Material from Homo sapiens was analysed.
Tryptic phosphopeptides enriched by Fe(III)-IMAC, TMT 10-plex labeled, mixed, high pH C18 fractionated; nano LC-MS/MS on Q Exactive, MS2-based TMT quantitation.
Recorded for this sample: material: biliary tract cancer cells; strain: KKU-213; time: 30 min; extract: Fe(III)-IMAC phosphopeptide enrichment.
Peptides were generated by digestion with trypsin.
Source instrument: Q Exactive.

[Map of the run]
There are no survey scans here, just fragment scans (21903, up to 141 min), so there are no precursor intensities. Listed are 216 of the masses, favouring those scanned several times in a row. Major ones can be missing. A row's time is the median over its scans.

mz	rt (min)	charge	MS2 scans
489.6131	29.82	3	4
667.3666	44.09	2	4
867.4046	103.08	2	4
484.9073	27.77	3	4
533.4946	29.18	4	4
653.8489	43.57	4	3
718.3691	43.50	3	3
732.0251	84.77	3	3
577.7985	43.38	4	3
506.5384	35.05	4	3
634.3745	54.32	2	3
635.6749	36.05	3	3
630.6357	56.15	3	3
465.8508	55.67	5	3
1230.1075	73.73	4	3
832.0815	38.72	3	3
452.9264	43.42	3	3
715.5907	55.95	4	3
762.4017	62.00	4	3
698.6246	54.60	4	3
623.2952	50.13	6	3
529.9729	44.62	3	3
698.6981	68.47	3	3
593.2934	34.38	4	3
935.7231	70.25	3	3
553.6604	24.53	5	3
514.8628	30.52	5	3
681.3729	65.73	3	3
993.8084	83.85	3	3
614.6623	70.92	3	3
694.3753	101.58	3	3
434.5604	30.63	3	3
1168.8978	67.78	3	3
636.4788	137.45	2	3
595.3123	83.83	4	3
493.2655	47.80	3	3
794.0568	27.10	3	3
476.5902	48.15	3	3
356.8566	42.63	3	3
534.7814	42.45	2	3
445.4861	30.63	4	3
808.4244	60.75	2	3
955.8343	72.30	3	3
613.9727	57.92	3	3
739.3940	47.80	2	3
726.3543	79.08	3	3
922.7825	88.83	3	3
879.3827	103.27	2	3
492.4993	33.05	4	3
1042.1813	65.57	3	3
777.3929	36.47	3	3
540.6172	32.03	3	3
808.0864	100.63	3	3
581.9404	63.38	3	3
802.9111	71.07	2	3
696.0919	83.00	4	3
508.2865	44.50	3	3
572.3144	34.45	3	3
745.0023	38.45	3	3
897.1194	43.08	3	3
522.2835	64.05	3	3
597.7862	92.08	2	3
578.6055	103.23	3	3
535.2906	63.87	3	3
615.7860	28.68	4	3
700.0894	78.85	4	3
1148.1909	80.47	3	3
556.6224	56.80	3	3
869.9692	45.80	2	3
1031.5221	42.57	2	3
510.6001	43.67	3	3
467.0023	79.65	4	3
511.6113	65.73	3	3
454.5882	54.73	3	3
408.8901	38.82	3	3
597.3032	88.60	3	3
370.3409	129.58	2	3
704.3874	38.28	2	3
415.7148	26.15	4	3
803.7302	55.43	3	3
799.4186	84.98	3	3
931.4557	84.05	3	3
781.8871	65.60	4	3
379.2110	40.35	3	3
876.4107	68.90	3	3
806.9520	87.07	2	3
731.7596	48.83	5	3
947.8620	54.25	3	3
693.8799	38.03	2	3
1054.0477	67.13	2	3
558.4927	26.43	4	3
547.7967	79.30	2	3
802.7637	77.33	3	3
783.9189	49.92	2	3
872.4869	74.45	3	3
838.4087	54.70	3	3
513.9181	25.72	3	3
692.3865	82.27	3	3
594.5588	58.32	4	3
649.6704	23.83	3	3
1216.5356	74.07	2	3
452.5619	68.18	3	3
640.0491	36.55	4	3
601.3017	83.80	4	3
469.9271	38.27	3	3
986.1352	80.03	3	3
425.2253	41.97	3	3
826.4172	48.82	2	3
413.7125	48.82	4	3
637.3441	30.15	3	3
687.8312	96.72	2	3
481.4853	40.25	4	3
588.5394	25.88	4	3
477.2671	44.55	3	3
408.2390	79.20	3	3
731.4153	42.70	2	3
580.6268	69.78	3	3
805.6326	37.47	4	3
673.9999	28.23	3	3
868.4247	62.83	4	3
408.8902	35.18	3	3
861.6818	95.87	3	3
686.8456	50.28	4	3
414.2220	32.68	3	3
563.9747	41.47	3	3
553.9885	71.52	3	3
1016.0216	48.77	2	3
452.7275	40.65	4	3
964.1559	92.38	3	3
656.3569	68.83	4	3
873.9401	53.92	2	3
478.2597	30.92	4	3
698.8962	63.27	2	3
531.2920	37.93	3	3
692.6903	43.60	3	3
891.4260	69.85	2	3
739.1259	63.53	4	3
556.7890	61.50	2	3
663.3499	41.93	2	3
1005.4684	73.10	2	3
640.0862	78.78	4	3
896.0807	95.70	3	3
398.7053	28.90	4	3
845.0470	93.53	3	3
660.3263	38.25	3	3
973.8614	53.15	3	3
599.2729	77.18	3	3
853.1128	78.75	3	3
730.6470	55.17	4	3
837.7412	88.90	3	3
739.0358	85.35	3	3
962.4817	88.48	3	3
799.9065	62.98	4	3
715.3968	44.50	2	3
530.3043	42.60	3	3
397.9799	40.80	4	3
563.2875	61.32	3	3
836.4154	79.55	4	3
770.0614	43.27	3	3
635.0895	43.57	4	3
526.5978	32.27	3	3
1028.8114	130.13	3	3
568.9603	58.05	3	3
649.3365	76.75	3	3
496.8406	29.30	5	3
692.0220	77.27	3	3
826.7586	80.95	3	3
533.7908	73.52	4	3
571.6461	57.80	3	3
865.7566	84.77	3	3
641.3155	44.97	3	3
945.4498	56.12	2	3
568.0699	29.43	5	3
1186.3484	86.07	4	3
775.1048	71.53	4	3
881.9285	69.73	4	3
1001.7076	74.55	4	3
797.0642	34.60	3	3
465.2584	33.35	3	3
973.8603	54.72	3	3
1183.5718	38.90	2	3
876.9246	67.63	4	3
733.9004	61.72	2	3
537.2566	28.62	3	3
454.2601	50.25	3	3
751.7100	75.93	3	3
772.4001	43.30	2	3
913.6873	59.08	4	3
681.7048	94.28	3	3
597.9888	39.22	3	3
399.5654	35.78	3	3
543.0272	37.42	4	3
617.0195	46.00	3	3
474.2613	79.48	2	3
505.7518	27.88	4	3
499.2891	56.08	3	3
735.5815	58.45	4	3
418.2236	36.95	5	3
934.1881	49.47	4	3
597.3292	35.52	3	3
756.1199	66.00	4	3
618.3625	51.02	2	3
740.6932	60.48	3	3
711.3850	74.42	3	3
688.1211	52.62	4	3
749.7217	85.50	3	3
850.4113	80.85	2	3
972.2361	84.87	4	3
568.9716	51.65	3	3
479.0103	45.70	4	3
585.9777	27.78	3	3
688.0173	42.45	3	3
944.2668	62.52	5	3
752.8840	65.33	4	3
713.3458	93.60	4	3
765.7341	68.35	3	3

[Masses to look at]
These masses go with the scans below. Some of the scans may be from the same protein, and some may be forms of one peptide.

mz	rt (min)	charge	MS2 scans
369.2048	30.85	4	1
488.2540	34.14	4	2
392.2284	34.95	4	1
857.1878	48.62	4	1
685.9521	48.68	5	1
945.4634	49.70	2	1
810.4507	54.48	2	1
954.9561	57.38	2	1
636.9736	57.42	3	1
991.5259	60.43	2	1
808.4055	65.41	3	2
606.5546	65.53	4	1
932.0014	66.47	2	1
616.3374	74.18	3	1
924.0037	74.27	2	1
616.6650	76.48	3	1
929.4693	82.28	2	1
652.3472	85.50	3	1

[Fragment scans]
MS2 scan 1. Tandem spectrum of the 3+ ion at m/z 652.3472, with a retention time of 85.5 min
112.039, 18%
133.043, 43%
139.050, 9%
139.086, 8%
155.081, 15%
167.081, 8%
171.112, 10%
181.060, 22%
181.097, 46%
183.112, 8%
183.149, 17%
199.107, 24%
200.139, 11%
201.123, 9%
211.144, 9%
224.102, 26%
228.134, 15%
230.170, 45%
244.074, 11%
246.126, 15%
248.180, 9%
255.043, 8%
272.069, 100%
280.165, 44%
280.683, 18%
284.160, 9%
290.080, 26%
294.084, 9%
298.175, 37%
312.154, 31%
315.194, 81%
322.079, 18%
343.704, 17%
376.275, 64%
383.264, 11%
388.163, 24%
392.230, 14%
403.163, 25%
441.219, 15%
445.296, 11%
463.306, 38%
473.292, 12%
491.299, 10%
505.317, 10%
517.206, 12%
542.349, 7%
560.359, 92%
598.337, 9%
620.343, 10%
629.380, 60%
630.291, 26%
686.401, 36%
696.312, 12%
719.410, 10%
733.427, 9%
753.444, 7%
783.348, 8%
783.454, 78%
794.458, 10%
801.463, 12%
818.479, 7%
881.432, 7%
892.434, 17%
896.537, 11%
What each peak is: none
Proposed peptides: no reliable match

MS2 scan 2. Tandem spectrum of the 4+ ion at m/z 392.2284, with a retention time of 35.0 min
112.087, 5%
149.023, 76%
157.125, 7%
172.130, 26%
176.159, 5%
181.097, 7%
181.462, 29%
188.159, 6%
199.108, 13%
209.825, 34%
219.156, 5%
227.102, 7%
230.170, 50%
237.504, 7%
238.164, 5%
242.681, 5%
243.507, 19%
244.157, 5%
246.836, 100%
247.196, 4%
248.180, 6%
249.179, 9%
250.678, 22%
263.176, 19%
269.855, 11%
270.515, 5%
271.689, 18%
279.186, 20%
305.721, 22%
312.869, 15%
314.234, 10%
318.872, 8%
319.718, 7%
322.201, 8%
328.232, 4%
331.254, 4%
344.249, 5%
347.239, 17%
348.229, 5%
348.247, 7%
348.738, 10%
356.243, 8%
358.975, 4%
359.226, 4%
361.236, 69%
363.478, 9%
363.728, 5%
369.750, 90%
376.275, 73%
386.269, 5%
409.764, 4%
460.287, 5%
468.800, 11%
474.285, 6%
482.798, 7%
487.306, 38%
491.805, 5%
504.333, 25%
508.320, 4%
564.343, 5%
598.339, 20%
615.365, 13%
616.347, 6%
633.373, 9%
What each peak is:
mz,ion
376.275,y1 +K[TMT6plex]
504.333,y2 +Q
633.373,y3 +E
386.269,b1 +[TMT6plex]-R
271.689,b2^2 +R
181.462,b2^3
328.232,b3^2 +L
219.156,b3^3
487.306,y2-NH3
244.157,y2-NH3^2
615.365,y3-H2O
616.347,y3-NH3
263.176,b2-NH3^2
319.718,b3-NH3^2
369.750,b4-H3PO4^2
482.798,b6-H3PO4^2
112.087,imm(R-NH3)
230.170,whole tag
Proposed peptides:
- [TMT6plex]-RRLT[Phospho]PEQK[TMT6plex], 0.99

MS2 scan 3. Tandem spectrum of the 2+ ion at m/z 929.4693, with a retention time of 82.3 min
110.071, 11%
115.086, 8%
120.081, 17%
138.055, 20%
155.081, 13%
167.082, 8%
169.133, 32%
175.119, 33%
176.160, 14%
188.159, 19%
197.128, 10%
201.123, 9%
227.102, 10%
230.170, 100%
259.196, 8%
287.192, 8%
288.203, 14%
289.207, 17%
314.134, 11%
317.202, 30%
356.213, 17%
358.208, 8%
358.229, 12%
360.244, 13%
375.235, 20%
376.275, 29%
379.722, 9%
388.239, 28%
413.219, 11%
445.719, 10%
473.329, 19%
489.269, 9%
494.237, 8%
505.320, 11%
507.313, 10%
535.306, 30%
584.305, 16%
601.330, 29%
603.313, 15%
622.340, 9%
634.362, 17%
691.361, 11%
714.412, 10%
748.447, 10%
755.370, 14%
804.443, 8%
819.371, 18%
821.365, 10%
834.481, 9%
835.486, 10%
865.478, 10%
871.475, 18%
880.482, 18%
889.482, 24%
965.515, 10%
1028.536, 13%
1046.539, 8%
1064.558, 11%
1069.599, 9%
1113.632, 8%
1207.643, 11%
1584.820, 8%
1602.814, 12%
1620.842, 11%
What each peak is:
mz,ion
175.119,y1 +R
288.203,y2 +L
375.235,y3 +S
601.330,y5 +PE
714.412,y6 +I
1069.599,y9 +LQN
317.202,b1 +[TMT6plex]-S
388.239,b2 +A
535.306,b3 +F
622.340,b4 +S
358.208,y3-NH3
584.305,y5-NH3
691.361,b5-H3PO4
804.443,b6-H3PO4
1046.539,b8-H3PO4
289.207,a1
360.244,a2
507.313,a3
880.482,precursor-H3PO4^2
314.134,int(PES)
120.081,imm(F)
230.170,whole tag
Proposed peptides:
- [TMT6plex]-SAFSS[Phospho]LQNIPESLR, 0.98

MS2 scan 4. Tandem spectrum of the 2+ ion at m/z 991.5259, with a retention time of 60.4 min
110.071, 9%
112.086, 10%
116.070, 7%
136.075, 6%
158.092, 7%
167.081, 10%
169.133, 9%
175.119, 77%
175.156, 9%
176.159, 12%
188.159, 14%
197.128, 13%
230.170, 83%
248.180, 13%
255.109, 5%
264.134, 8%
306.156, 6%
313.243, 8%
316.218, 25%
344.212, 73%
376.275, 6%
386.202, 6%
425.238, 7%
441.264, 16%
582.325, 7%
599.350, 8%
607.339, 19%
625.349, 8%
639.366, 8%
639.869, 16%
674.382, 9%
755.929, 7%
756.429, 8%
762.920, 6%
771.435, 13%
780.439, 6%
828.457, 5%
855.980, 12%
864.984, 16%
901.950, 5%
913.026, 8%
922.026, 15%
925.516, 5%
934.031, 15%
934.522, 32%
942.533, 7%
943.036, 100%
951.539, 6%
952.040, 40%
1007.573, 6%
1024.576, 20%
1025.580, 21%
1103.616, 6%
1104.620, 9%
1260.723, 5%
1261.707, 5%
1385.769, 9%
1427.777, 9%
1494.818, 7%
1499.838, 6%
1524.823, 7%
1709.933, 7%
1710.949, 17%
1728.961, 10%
What each peak is:
mz,ion
175.119,y1 +R
599.350,y5
1024.576,y9
639.366,y11^2 +PR
344.212,b1 +[TMT6plex]-N
441.264,b2 +P
158.092,y1-NH3
386.202,y3-NH3
582.325,y5-NH3
607.339,b4-H3PO4
316.218,a1
942.533,precursor-H3PO4^2
425.238,int(PVLD)
112.086,imm(R-NH3)
230.170,whole tag
1025.580,y9 13C
Proposed peptides:
- [TMT6plex]-NPPS[Phospho]PRPSQLPVLDR, 0.90

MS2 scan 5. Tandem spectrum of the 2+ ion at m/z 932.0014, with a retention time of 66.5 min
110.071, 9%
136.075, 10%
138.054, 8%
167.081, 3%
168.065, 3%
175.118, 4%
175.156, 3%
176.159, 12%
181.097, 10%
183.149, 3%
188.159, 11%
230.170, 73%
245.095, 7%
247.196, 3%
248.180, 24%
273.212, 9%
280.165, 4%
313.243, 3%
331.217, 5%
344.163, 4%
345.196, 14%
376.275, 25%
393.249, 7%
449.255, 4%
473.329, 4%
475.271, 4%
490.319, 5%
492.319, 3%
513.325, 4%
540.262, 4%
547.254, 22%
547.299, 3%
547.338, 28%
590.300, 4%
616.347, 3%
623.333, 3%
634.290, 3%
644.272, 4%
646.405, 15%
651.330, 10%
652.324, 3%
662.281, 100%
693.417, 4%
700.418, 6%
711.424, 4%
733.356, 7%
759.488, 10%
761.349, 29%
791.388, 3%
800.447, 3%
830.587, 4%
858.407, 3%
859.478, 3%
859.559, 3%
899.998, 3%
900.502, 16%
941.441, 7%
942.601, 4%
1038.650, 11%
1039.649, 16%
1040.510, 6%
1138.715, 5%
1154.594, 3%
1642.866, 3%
What each peak is:
mz,ion
376.275,y1 +K[TMT6plex]
490.319,y2 +N
547.338,y3 +G
646.405,y4 +V
759.488,y5 +L
345.196,b1 +[TMT6plex]-D
547.254,b3 +SD
662.281,b4 +D
761.349,b5 +V
858.407,b6 +P
1038.650,y8-CH4SO
644.272,b4-H2O
941.441,b7-CH4SO
1040.510,b8-CH4SO
634.290,a4
733.356,a5
899.998,precursor-CH4SO^2
245.095,int(PM[Oxidation])
344.163,int(VPM[Oxidation])
230.170,whole tag
Proposed peptides:
- [TMT6plex]-DSDDVPM[Oxidation]VLVGNK[TMT6plex], 0.99

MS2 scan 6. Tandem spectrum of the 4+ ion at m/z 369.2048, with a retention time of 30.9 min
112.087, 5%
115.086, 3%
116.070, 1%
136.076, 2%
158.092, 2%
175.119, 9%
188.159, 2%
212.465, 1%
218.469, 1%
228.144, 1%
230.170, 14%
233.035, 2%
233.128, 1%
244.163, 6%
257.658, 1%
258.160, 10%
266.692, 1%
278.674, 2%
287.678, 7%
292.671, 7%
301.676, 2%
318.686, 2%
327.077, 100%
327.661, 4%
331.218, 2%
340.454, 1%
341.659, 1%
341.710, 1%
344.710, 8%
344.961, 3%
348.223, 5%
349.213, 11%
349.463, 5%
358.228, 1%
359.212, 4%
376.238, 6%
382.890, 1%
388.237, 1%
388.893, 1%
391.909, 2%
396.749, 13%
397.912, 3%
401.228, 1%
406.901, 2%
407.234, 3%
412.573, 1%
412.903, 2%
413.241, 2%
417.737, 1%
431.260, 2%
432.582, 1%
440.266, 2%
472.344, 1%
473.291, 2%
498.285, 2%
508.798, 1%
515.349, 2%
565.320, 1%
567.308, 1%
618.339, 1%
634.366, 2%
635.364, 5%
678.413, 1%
What each peak is:
mz,ion
175.119,y1 +R
266.692,y2^2 +K[TMT6plex]
348.223,y3^2 +Y
396.749,y4^2 +P
359.212,b1 +[TMT6plex]-E
258.160,b2^2 +R
341.659,b3^2 +S[Phospho]
158.092,y1-NH3
515.349,y2-NH3
678.413,y3-NH3
388.237,y4-NH3^2
431.260,y5-H3PO4^2
498.285,b2-NH3
292.671,b3-H3PO4^2
331.218,a1
344.710,precursor-H3PO4^4
112.087,imm(R-NH3)
136.076,imm(Y)
230.170,whole tag
344.961,precursor-H3PO4^4 13C
Proposed peptides:
- [TMT6plex]-ERS[Phospho]PYK[TMT6plex]R, 0.99

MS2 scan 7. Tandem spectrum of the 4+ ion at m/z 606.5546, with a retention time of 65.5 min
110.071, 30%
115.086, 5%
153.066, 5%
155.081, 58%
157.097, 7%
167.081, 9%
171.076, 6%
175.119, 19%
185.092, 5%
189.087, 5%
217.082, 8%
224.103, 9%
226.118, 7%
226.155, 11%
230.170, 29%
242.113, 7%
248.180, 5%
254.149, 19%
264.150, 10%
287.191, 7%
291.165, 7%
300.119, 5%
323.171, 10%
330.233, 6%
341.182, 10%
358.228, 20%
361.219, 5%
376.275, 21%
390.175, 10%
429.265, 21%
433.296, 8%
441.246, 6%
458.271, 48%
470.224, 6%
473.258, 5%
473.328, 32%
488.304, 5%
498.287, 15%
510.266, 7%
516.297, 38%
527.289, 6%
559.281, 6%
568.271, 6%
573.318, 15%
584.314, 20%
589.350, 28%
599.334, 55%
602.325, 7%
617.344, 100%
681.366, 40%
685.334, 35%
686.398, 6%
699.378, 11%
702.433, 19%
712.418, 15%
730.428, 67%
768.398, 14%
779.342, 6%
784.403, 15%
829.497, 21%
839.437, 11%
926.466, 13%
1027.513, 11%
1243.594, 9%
What each peak is:
mz,ion
175.119,y1 +R
361.219,y3 +SV
458.271,y4 +P
779.342,y7 +PGS[Phospho]
390.175,y7^2
287.191,b1 +[TMT6plex]-G
358.228,b2 +A
429.265,b3 +A
516.297,b4 +S
617.344,b5 +T
730.428,b6 +L
829.497,b7 +V
441.246,y4-NH3
527.289,y5-H3PO4
264.150,y5-H3PO4^2
584.314,y6-H3PO4
681.366,y7-H3PO4
768.398,y8-H3PO4
839.437,y9-H3PO4
926.466,y10-H3PO4
1027.513,y11-H3PO4
1243.594,y13-H3PO4
498.287,b4-H2O
599.334,b5-H2O
712.418,b6-H2O
330.233,a2
488.304,a4
589.350,a5
702.433,a6
155.081,int(PG)
157.097,int(GV)
167.081,int(SP-H2O)
171.076,int(ST-H2O)
185.092,int(SP)
189.087,int(ST)
217.082,int(SE)
224.103,int(SPG-H2O)
242.113,int(SPG)
254.149,int(VPG)
341.182,int(PGVS)
470.224,int(PGVSE)
230.170,whole tag
Proposed peptides:
- [TMT6plex]-GAASTLVPGVSETSASPGS[Phospho]PSVR, 0.99

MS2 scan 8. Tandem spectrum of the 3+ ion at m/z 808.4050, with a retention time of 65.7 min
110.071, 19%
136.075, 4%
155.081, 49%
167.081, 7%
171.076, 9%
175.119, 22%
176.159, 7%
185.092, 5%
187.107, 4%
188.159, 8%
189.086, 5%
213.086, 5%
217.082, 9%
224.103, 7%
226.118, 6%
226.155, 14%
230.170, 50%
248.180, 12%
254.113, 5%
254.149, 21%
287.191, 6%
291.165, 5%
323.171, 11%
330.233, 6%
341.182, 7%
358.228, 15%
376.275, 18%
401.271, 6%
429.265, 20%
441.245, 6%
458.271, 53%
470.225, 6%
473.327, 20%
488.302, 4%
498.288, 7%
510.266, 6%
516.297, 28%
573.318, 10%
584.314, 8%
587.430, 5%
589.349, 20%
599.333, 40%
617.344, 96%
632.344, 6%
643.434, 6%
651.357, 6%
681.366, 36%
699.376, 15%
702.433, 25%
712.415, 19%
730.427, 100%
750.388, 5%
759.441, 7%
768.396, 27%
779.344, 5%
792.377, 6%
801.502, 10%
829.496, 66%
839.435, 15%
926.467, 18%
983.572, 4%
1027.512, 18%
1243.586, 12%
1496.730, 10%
Same neutral mass as scan 7, in a different charge state and at about the same time. The peaks in common include that scan's b3, b4, b5, b6, b7, y1, y4 and y7.
What each peak is:
mz,ion
175.119,y1 +R
458.271,y4 +PSV
779.344,y7 +PGS[Phospho]
287.191,b1 +[TMT6plex]-G
358.228,b2 +A
429.265,b3 +A
516.297,b4 +S
617.344,b5 +T
730.427,b6 +L
829.496,b7 +V
983.572,b9 +PG
441.245,y4-NH3
584.314,y6-H3PO4
681.366,y7-H3PO4
768.396,y8-H3PO4
839.435,y9-H3PO4
926.467,y10-H3PO4
1027.512,y11-H3PO4
1243.586,y13-H3PO4
1496.730,y16-H3PO4
498.288,b4-H2O
599.333,b5-H2O
712.415,b6-H2O
330.233,a2
401.271,a3
488.302,a4
589.349,a5
702.433,a6
801.502,a7
155.081,int(PG)
167.081,int(SP-H2O)
171.076,int(ST-H2O)
185.092,int(SP)
187.107,int(VS)
189.086,int(ST)
217.082,int(SE)
254.149,int(VPG)
341.182,int(PGVS)
470.225,int(PGVSE)
230.170,whole tag
Proposed peptides:
- [TMT6plex]-GAASTLVPGVSETSASPGS[Phospho]PSVR, 0.95

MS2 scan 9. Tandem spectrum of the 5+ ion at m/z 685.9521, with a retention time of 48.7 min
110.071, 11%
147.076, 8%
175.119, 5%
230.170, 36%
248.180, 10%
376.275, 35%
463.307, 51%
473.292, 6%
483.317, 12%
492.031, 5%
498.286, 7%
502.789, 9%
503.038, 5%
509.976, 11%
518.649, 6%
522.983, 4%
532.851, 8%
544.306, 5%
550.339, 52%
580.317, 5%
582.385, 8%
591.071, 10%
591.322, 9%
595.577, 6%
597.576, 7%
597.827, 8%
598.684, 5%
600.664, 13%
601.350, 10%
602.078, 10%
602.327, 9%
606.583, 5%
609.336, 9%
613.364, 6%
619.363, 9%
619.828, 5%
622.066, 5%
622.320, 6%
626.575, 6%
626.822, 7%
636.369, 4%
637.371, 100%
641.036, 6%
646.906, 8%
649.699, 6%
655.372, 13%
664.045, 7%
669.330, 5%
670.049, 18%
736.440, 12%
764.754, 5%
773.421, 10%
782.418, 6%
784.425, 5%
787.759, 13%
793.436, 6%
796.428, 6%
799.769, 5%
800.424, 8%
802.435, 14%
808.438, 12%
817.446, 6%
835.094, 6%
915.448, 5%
What each peak is: none
Proposed peptides: no confident match

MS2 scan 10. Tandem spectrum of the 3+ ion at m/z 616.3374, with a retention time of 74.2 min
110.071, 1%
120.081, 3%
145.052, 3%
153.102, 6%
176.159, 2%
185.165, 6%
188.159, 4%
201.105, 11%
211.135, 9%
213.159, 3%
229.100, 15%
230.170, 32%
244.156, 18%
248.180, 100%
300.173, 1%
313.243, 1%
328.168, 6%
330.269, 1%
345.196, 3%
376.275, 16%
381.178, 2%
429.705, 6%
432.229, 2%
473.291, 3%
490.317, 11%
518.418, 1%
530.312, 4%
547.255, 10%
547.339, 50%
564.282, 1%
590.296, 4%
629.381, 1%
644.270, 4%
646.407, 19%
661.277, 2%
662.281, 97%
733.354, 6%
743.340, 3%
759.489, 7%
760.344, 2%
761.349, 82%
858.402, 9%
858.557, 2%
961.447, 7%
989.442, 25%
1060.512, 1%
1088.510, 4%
Relative to scan 5, this peptide measures about 16.00 Da lighter. Shared peaks include scan 5's b4, b5, b6, y1, y2, y3, y4 and y5.
What each peak is:
mz,ion
376.275,y1 +K[TMT6plex]
490.317,y2 +N
547.339,y3 +G
646.407,y4 +V
759.489,y5 +L
858.557,y6 +V
345.196,b1 +[TMT6plex]-D
432.229,b2 +S
547.255,b3 +D
662.281,b4 +D
761.349,b5 +V
858.402,b6 +P
989.442,b7 +M
1088.510,b8 +V
473.291,y2-NH3
530.312,y3-NH3
629.381,y4-NH3
644.270,b4-H2O
743.340,b5-H2O
733.354,a5
961.447,a7
1060.512,a8
185.165,int(VL-CO)
201.105,int(PM-CO)
213.159,int(VL)
229.100,int(PM)
328.168,int(VPM)
230.170,whole tag
Proposed peptides:
- [TMT6plex]-DSDDVPMVLVGNK[TMT6plex], 0.99

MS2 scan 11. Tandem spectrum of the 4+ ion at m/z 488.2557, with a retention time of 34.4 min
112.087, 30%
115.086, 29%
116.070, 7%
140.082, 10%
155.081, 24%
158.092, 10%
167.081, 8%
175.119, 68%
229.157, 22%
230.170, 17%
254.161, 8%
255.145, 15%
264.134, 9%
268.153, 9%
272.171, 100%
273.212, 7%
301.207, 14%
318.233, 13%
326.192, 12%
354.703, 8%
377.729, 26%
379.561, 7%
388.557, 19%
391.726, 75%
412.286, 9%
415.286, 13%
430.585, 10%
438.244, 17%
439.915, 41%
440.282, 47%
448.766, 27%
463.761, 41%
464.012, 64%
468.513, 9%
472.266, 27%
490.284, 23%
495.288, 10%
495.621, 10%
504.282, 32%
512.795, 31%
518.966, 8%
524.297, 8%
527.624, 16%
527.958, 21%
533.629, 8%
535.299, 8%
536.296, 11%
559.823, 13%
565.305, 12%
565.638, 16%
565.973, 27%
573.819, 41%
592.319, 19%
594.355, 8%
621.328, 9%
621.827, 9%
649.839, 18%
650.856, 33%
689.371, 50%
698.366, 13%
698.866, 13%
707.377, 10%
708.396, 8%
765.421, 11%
What each peak is:
mz,ion
175.119,y1 +R
272.171,y2 +P
301.207,b1 +[TMT6plex]-A
229.157,b2^2 +R
391.726,b7^2
504.282,b9^2 +PQ
388.557,b10^3 +R
439.915,b12^3 +PG
472.266,b13^3 +P
158.092,y1-NH3
254.161,y2-H2O
255.145,y2-NH3
438.244,y4-H3PO4
535.299,y5-H3PO4
268.153,y5-H3PO4^2
592.319,y6-H3PO4
689.371,y7-H3PO4
621.328,y13-H3PO4^2
649.839,y14-H3PO4^2
698.366,y15-H3PO4^2
440.282,b2-NH3
594.355,b4-NH3
326.192,b5-NH3^2
708.396,b6-NH3
354.703,b6-NH3^2
765.421,b7-NH3
573.819,b10-NH3^2
650.856,b12-NH3^2
273.212,a1
463.761,precursor-H3PO4^4
155.081,int(PG)
536.296,int(PQRPG)
112.087,imm(R-NH3)
230.170,whole tag
464.012,precursor-H3PO4^4 13C
621.827,y13-H3PO4^2 13C
698.866,y15-H3PO4^2 13C
Proposed peptides:
- [TMT6plex]-ARPGGGGPQRPGPPS[Phospho]PR, 0.99

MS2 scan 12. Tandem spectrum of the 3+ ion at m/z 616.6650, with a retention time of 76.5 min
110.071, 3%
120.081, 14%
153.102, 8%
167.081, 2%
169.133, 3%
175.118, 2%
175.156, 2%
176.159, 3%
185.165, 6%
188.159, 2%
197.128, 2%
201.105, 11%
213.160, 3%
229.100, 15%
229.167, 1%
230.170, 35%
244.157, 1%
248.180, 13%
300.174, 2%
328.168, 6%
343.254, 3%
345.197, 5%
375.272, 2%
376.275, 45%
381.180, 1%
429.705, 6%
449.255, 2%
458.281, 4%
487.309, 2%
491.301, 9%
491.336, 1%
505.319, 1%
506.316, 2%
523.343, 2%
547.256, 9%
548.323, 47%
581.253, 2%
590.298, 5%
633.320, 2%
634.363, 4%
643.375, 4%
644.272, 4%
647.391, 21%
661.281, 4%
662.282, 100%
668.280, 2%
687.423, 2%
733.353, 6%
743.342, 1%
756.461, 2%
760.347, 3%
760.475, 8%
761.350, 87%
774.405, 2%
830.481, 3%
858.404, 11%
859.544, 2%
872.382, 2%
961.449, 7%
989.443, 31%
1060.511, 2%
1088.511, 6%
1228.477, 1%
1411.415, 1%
Against scan 10, the neutral mass is about 0.98 Da heavier. Shared peaks include scan 10's b1, b3, b4, b5, b6, b7, b8 and y1. Moved by the same mass: that scan's y2 to 491.301, y3 to 548.323, y4 to 647.391, y5 to 760.475, y6 to 859.544.
What each peak is:
mz,ion
376.275,y1 +K[TMT6plex]
491.301,y2 +N[Deamidated]
548.323,y3 +G
647.391,y4 +V
760.475,y5 +L
859.544,y6 +V
345.197,b1 +[TMT6plex]-D
547.256,b3 +SD
662.282,b4 +D
761.350,b5 +V
858.404,b6 +P
989.443,b7 +M
1088.511,b8 +V
644.272,b4-H2O
743.342,b5-H2O
733.353,a5
961.449,a7
1060.511,a8
169.133,int(VP-CO)
185.165,int(VL-CO)
197.128,int(VP)
201.105,int(PM-CO)
213.160,int(VL)
229.100,int(PM)
328.168,int(VPM)
230.170,whole tag
Proposed peptides:
- [TMT6plex]-DSDDVPMVLVGN[Deamidated]K[TMT6plex], 0.99

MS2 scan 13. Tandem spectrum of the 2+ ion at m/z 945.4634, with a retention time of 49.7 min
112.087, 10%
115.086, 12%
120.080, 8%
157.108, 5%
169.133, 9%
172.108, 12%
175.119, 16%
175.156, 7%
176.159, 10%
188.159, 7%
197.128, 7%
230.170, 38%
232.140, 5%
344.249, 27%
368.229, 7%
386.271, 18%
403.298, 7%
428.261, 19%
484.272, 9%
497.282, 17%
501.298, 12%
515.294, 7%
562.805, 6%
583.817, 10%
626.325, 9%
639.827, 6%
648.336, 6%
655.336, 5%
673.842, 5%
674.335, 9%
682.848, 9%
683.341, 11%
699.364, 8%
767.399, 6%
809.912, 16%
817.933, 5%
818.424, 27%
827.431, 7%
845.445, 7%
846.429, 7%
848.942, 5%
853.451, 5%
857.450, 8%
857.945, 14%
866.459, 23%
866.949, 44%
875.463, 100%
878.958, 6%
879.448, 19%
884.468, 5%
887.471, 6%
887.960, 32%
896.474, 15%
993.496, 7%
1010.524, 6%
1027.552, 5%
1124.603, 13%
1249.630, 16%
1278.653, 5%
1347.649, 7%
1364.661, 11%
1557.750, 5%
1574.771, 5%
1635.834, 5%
What each peak is:
mz,ion
175.119,y1 +R
232.140,y2 +G
428.261,y4 +PV
386.271,b1 +[TMT6plex]-R
501.298,b2 +D
1010.524,b6
583.817,b7^2 +R
648.336,b8^2 +E
157.108,y1-H2O
497.282,y5-H3PO4
626.325,y6-H3PO4
484.272,b2-NH3
699.364,b4-NH3
845.445,b5-H2O
846.429,b5-NH3
993.496,b6-NH3
639.827,b8-NH3^2
682.848,b9-H3PO4^2
896.474,precursor-H3PO4^2
112.087,imm(R-NH3)
120.080,imm(F)
230.170,whole tag
Proposed peptides:
- [TMT6plex]-RDNTFFRES[Phospho]PVGR, 0.99

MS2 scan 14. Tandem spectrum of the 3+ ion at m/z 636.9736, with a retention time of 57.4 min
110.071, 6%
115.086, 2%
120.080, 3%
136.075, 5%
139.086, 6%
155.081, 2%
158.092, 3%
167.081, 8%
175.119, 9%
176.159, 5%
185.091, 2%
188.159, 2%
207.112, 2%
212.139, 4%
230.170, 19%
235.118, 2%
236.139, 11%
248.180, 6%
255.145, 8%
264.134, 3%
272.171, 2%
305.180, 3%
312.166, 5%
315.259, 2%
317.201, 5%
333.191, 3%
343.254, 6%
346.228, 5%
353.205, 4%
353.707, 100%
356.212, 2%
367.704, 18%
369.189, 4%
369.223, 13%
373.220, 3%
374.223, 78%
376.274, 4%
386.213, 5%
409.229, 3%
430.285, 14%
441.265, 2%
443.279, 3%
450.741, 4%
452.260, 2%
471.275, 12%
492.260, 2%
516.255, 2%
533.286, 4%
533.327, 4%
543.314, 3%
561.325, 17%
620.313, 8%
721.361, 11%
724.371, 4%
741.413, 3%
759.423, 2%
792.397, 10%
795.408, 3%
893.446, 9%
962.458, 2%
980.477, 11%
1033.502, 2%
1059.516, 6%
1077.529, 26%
What each peak is:
mz,ion
175.119,y1 +R
272.171,y2 +P
386.213,y4 +GG
533.286,y5 +F
620.313,y6 +S
721.361,y7 +T
792.397,y8 +A
893.446,y9 +T
980.477,y10 +S
1077.529,y11 +P
317.201,b1 +[TMT6plex]-S
374.223,b2 +G
471.275,b3 +P
158.092,y1-NH3
255.145,y2-NH3
312.166,y3-NH3
369.189,y4-NH3
516.255,y5-NH3
962.458,y10-H2O
1059.516,y11-H2O
356.212,b2-H2O
346.228,a2
443.279,a3
155.081,int(GP)
167.081,int(PS-H2O)
185.091,int(PS)
120.080,imm(F)
230.170,whole tag
Proposed peptides:
- [TMT6plex]-SGPPS[Phospho]PPSTATSFGGPR, 0.99

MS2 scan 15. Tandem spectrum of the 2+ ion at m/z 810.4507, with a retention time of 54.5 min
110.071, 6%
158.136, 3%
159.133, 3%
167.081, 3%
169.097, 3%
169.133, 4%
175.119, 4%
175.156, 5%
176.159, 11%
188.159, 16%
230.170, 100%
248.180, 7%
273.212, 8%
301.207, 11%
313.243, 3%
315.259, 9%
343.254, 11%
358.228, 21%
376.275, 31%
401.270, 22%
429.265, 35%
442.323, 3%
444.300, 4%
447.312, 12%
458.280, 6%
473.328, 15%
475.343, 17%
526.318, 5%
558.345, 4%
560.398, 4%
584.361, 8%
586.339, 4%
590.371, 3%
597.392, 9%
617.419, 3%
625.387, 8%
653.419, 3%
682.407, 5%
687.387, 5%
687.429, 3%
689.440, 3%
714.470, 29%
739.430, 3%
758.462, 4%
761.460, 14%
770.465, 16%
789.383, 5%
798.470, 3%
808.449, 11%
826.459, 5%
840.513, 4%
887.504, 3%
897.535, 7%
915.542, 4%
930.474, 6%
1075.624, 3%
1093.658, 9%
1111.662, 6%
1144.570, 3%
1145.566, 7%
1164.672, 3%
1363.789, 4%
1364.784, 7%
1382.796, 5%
What each peak is:
mz,ion
376.275,y1 +K[TMT6plex]
447.312,y2 +A
560.398,y3 +L
617.419,y4 +G
714.470,y5 +P
301.207,b1 +[TMT6plex]-A
358.228,b2 +G
429.265,b3 +A
526.318,b4 +P
625.387,b5 +V
682.407,b6 +G
739.430,b7 +G
840.513,y7-H3PO4
897.535,y8-H3PO4
1093.658,y10-H3PO4
808.449,b8-H3PO4
273.212,a1
401.270,a3
597.392,a5
761.460,precursor-H3PO4^2
169.097,int(AP)
230.170,whole tag
Proposed peptides:
- [TMT6plex]-AGAPVGGS[Phospho]PGLAK[TMT6plex], 0.99

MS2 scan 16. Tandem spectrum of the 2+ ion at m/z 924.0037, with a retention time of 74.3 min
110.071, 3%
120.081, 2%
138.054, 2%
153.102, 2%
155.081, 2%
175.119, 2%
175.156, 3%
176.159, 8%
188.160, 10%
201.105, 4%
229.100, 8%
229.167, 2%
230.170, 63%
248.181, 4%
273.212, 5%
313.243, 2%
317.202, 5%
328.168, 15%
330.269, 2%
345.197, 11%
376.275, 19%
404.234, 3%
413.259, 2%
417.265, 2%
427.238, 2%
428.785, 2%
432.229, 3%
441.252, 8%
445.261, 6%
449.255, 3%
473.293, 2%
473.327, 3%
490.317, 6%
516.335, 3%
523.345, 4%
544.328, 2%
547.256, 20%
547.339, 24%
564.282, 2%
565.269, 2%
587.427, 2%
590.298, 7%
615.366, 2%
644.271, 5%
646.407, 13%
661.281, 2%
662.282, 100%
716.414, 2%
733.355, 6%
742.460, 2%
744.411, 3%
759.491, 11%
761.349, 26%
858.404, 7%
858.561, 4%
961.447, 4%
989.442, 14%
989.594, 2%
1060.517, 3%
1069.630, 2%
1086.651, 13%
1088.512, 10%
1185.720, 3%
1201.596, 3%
The same neutral mass as scan 10, in a different charge state and at about the same time. The peaks in common include that scan's b7, b8, y1, y2, y3, y4, y5 and y6.
What each peak is:
mz,ion
376.275,y1 +K[TMT6plex]
490.317,y2 +N
547.339,y3 +G
646.407,y4 +V
759.491,y5 +L
858.561,y6 +V
989.594,y7 +M
1086.651,y8 +P
1185.720,y9 +V
345.197,b1 +[TMT6plex]-D
432.229,b2 +S
547.256,b3 +D
662.282,b4 +D
761.349,b5 +V
858.404,b6 +P
989.442,b7 +M
1088.512,b8 +V
1201.596,b9 +L
473.293,y2-NH3
742.460,y5-NH3
1069.630,y8-NH3
644.271,b4-H2O
317.202,a1
404.234,a2
733.355,a5
961.447,a7
1060.517,a8
201.105,int(PM-CO)
229.100,int(PM)
328.168,int(VPM)
427.238,int(VPMV)
441.252,int(PMVL)
230.170,whole tag
Proposed peptides:
- [TMT6plex]-DSDDVPMVLVGNK[TMT6plex], 0.99

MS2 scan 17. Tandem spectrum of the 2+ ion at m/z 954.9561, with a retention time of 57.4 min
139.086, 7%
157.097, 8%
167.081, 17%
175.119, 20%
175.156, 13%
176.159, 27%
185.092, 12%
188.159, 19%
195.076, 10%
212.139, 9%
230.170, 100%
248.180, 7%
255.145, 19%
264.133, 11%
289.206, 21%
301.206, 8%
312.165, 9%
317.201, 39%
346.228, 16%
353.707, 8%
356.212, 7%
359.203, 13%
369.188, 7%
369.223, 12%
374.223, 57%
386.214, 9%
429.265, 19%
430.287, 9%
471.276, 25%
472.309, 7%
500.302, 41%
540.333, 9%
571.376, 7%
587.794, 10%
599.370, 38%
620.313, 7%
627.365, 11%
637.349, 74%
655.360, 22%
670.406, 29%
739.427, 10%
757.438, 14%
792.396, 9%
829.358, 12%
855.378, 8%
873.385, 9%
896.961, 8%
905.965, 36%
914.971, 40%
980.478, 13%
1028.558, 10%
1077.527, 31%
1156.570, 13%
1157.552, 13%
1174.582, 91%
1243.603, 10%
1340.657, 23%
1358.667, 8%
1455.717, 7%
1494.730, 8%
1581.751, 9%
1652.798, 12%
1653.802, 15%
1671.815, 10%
Same neutral mass as scan 14, in a different charge state and at about the same time. The peaks in common include scan 14's b2, b3, y1, y4, y6, y8, y10 and y11.
What each peak is:
mz,ion
175.119,y1 +R
386.214,y4 +GGP
620.313,y6 +SF
792.396,y8 +AT
980.478,y10 +ST
1077.527,y11 +P
1174.582,y12 +P
587.794,y12^2
317.201,b1 +[TMT6plex]-S
374.223,b2 +G
471.276,b3 +P
255.145,y2-NH3
312.165,y3-NH3
369.188,y4-NH3
1156.570,y12-H2O
1157.552,y12-NH3
1243.603,y13-H3PO4
1340.657,y14-H3PO4
1494.730,y16-H3PO4
356.212,b2-H2O
637.349,b5-H3PO4
289.206,a1
346.228,a2
905.965,precursor-H3PO4^2
157.097,int(PS-CO)
167.081,int(PS-H2O)
185.092,int(PS)
230.170,whole tag
Proposed peptides:
- [TMT6plex]-SGPPS[Phospho]PPSTATSFGGPR, 0.99

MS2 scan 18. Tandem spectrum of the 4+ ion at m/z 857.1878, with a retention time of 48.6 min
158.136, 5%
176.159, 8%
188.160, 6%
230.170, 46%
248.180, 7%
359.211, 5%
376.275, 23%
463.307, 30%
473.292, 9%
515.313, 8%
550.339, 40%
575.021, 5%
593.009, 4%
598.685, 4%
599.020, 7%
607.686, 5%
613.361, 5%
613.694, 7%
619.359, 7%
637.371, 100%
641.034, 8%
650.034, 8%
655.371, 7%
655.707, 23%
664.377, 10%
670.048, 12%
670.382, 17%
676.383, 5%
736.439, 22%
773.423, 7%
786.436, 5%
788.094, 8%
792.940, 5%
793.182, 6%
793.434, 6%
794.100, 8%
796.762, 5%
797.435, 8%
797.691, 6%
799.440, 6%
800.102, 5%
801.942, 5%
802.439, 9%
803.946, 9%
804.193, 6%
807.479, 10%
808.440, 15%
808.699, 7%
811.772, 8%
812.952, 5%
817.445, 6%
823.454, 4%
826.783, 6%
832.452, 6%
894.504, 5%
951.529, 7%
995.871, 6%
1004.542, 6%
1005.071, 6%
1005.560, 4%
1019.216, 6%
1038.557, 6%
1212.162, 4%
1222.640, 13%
What each peak is:
mz,ion
376.275,y1 +K[TMT6plex]
463.307,y2 +S
550.339,y3 +S
637.371,y4 +S
736.439,y5 +V
807.479,y6 +A
894.504,y7 +S
951.529,y8 +G
1038.557,y9 +S
1222.640,y11 +PS
359.211,b1 +[TMT6plex]-E
515.313,b2 +R
619.359,y4-H2O
230.170,whole tag
Proposed peptides:
- [TMT6plex]-ERPVQS[Phospho]LK[TMT6plex]TSRDTS[Phospho]PSSGSAVSSSK[TMT6plex], 0.20
- [TMT6plex]-ERPVQSLK[TMT6plex]TS[Phospho]RDTS[Phospho]PSSGSAVSSSK[TMT6plex], 0.20
- [TMT6plex]-ERPVQSLK[TMT6plex]T[Phospho]SRDTS[Phospho]PSSGSAVSSSK[TMT6plex], 0.15
- [TMT6plex]-ERPVQSLK[TMT6plex]TSRDT[Phospho]S[Phospho]PSSGSAVSSSK[TMT6plex], 0.10

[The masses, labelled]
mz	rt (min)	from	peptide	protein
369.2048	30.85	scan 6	[TMT6plex]-ERS[Phospho]PYK[TMT6plex]R	PPHLN1
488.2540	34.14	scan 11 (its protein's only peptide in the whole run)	[TMT6plex]-ARPGGGGPQRPGPPS[Phospho]PR	TAF4 (rests on one peptide)
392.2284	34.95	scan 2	[TMT6plex]-RRLT[Phospho]PEQK[TMT6plex]	SHROOM3
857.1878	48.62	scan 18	[TMT6plex]-ERPVQS[Phospho]LK[TMT6plex]TSRDTS[Phospho]PSSGSAVSSSK[TMT6plex] (only a guess)	PPHLN1, if the peptide is right
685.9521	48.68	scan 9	unlabelled	-
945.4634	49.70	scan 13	[TMT6plex]-RDNTFFRES[Phospho]PVGR	PPHLN1
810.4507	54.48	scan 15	[TMT6plex]-AGAPVGGS[Phospho]PGLAK[TMT6plex]	SRCAP
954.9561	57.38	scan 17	[TMT6plex]-SGPPS[Phospho]PPSTATSFGGPR	SRCAP
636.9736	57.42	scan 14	[TMT6plex]-SGPPS[Phospho]PPSTATSFGGPR	SRCAP
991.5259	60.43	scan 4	[TMT6plex]-NPPS[Phospho]PRPSQLPVLDR	SRCAP
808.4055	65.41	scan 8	[TMT6plex]-GAASTLVPGVSETSASPGS[Phospho]PSVR	SRCAP
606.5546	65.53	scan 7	[TMT6plex]-GAASTLVPGVSETSASPGS[Phospho]PSVR	SRCAP
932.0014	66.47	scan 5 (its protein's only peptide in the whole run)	[TMT6plex]-DSDDVPM[Oxidation]VLVGNK[TMT6plex]	HRAS (or a close relative) (rests on one peptide)
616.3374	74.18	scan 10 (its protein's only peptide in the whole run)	[TMT6plex]-DSDDVPMVLVGNK[TMT6plex]	HRAS (or a close relative) (rests on one peptide)
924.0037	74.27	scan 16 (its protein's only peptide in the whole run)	[TMT6plex]-DSDDVPMVLVGNK[TMT6plex]	HRAS (or a close relative) (rests on one peptide)
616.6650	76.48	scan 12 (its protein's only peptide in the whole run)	[TMT6plex]-DSDDVPMVLVGN[Deamidated]K[TMT6plex]	HRAS (or a close relative) (rests on one peptide)
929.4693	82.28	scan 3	[TMT6plex]-SAFSS[Phospho]LQNIPESLR	SHROOM3
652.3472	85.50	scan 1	unlabelled	-

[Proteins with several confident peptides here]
- Scans 2 and 3: 2 peptides of Protein Shroom3 (SHROOM3, Q8TF72). These scans cover residues 660-673 and 1009-1016 of its 1996 residues.
- Scans 4, 7, 8, 14, 15 and 17: 4 peptides of Helicase SRCAP (SRCAP, Q6ZRS2). These scans cover residues 1855-1871, 2772-2794, 3013-3027 and 3141-3153 of its 3230 residues.
- Scans 6 and 13: 2 peptides of Periphilin-1 (PPHLN1, Q8NEY8). These scans cover residues 119-137 of its 458 residues. Scan 18 may belong here too.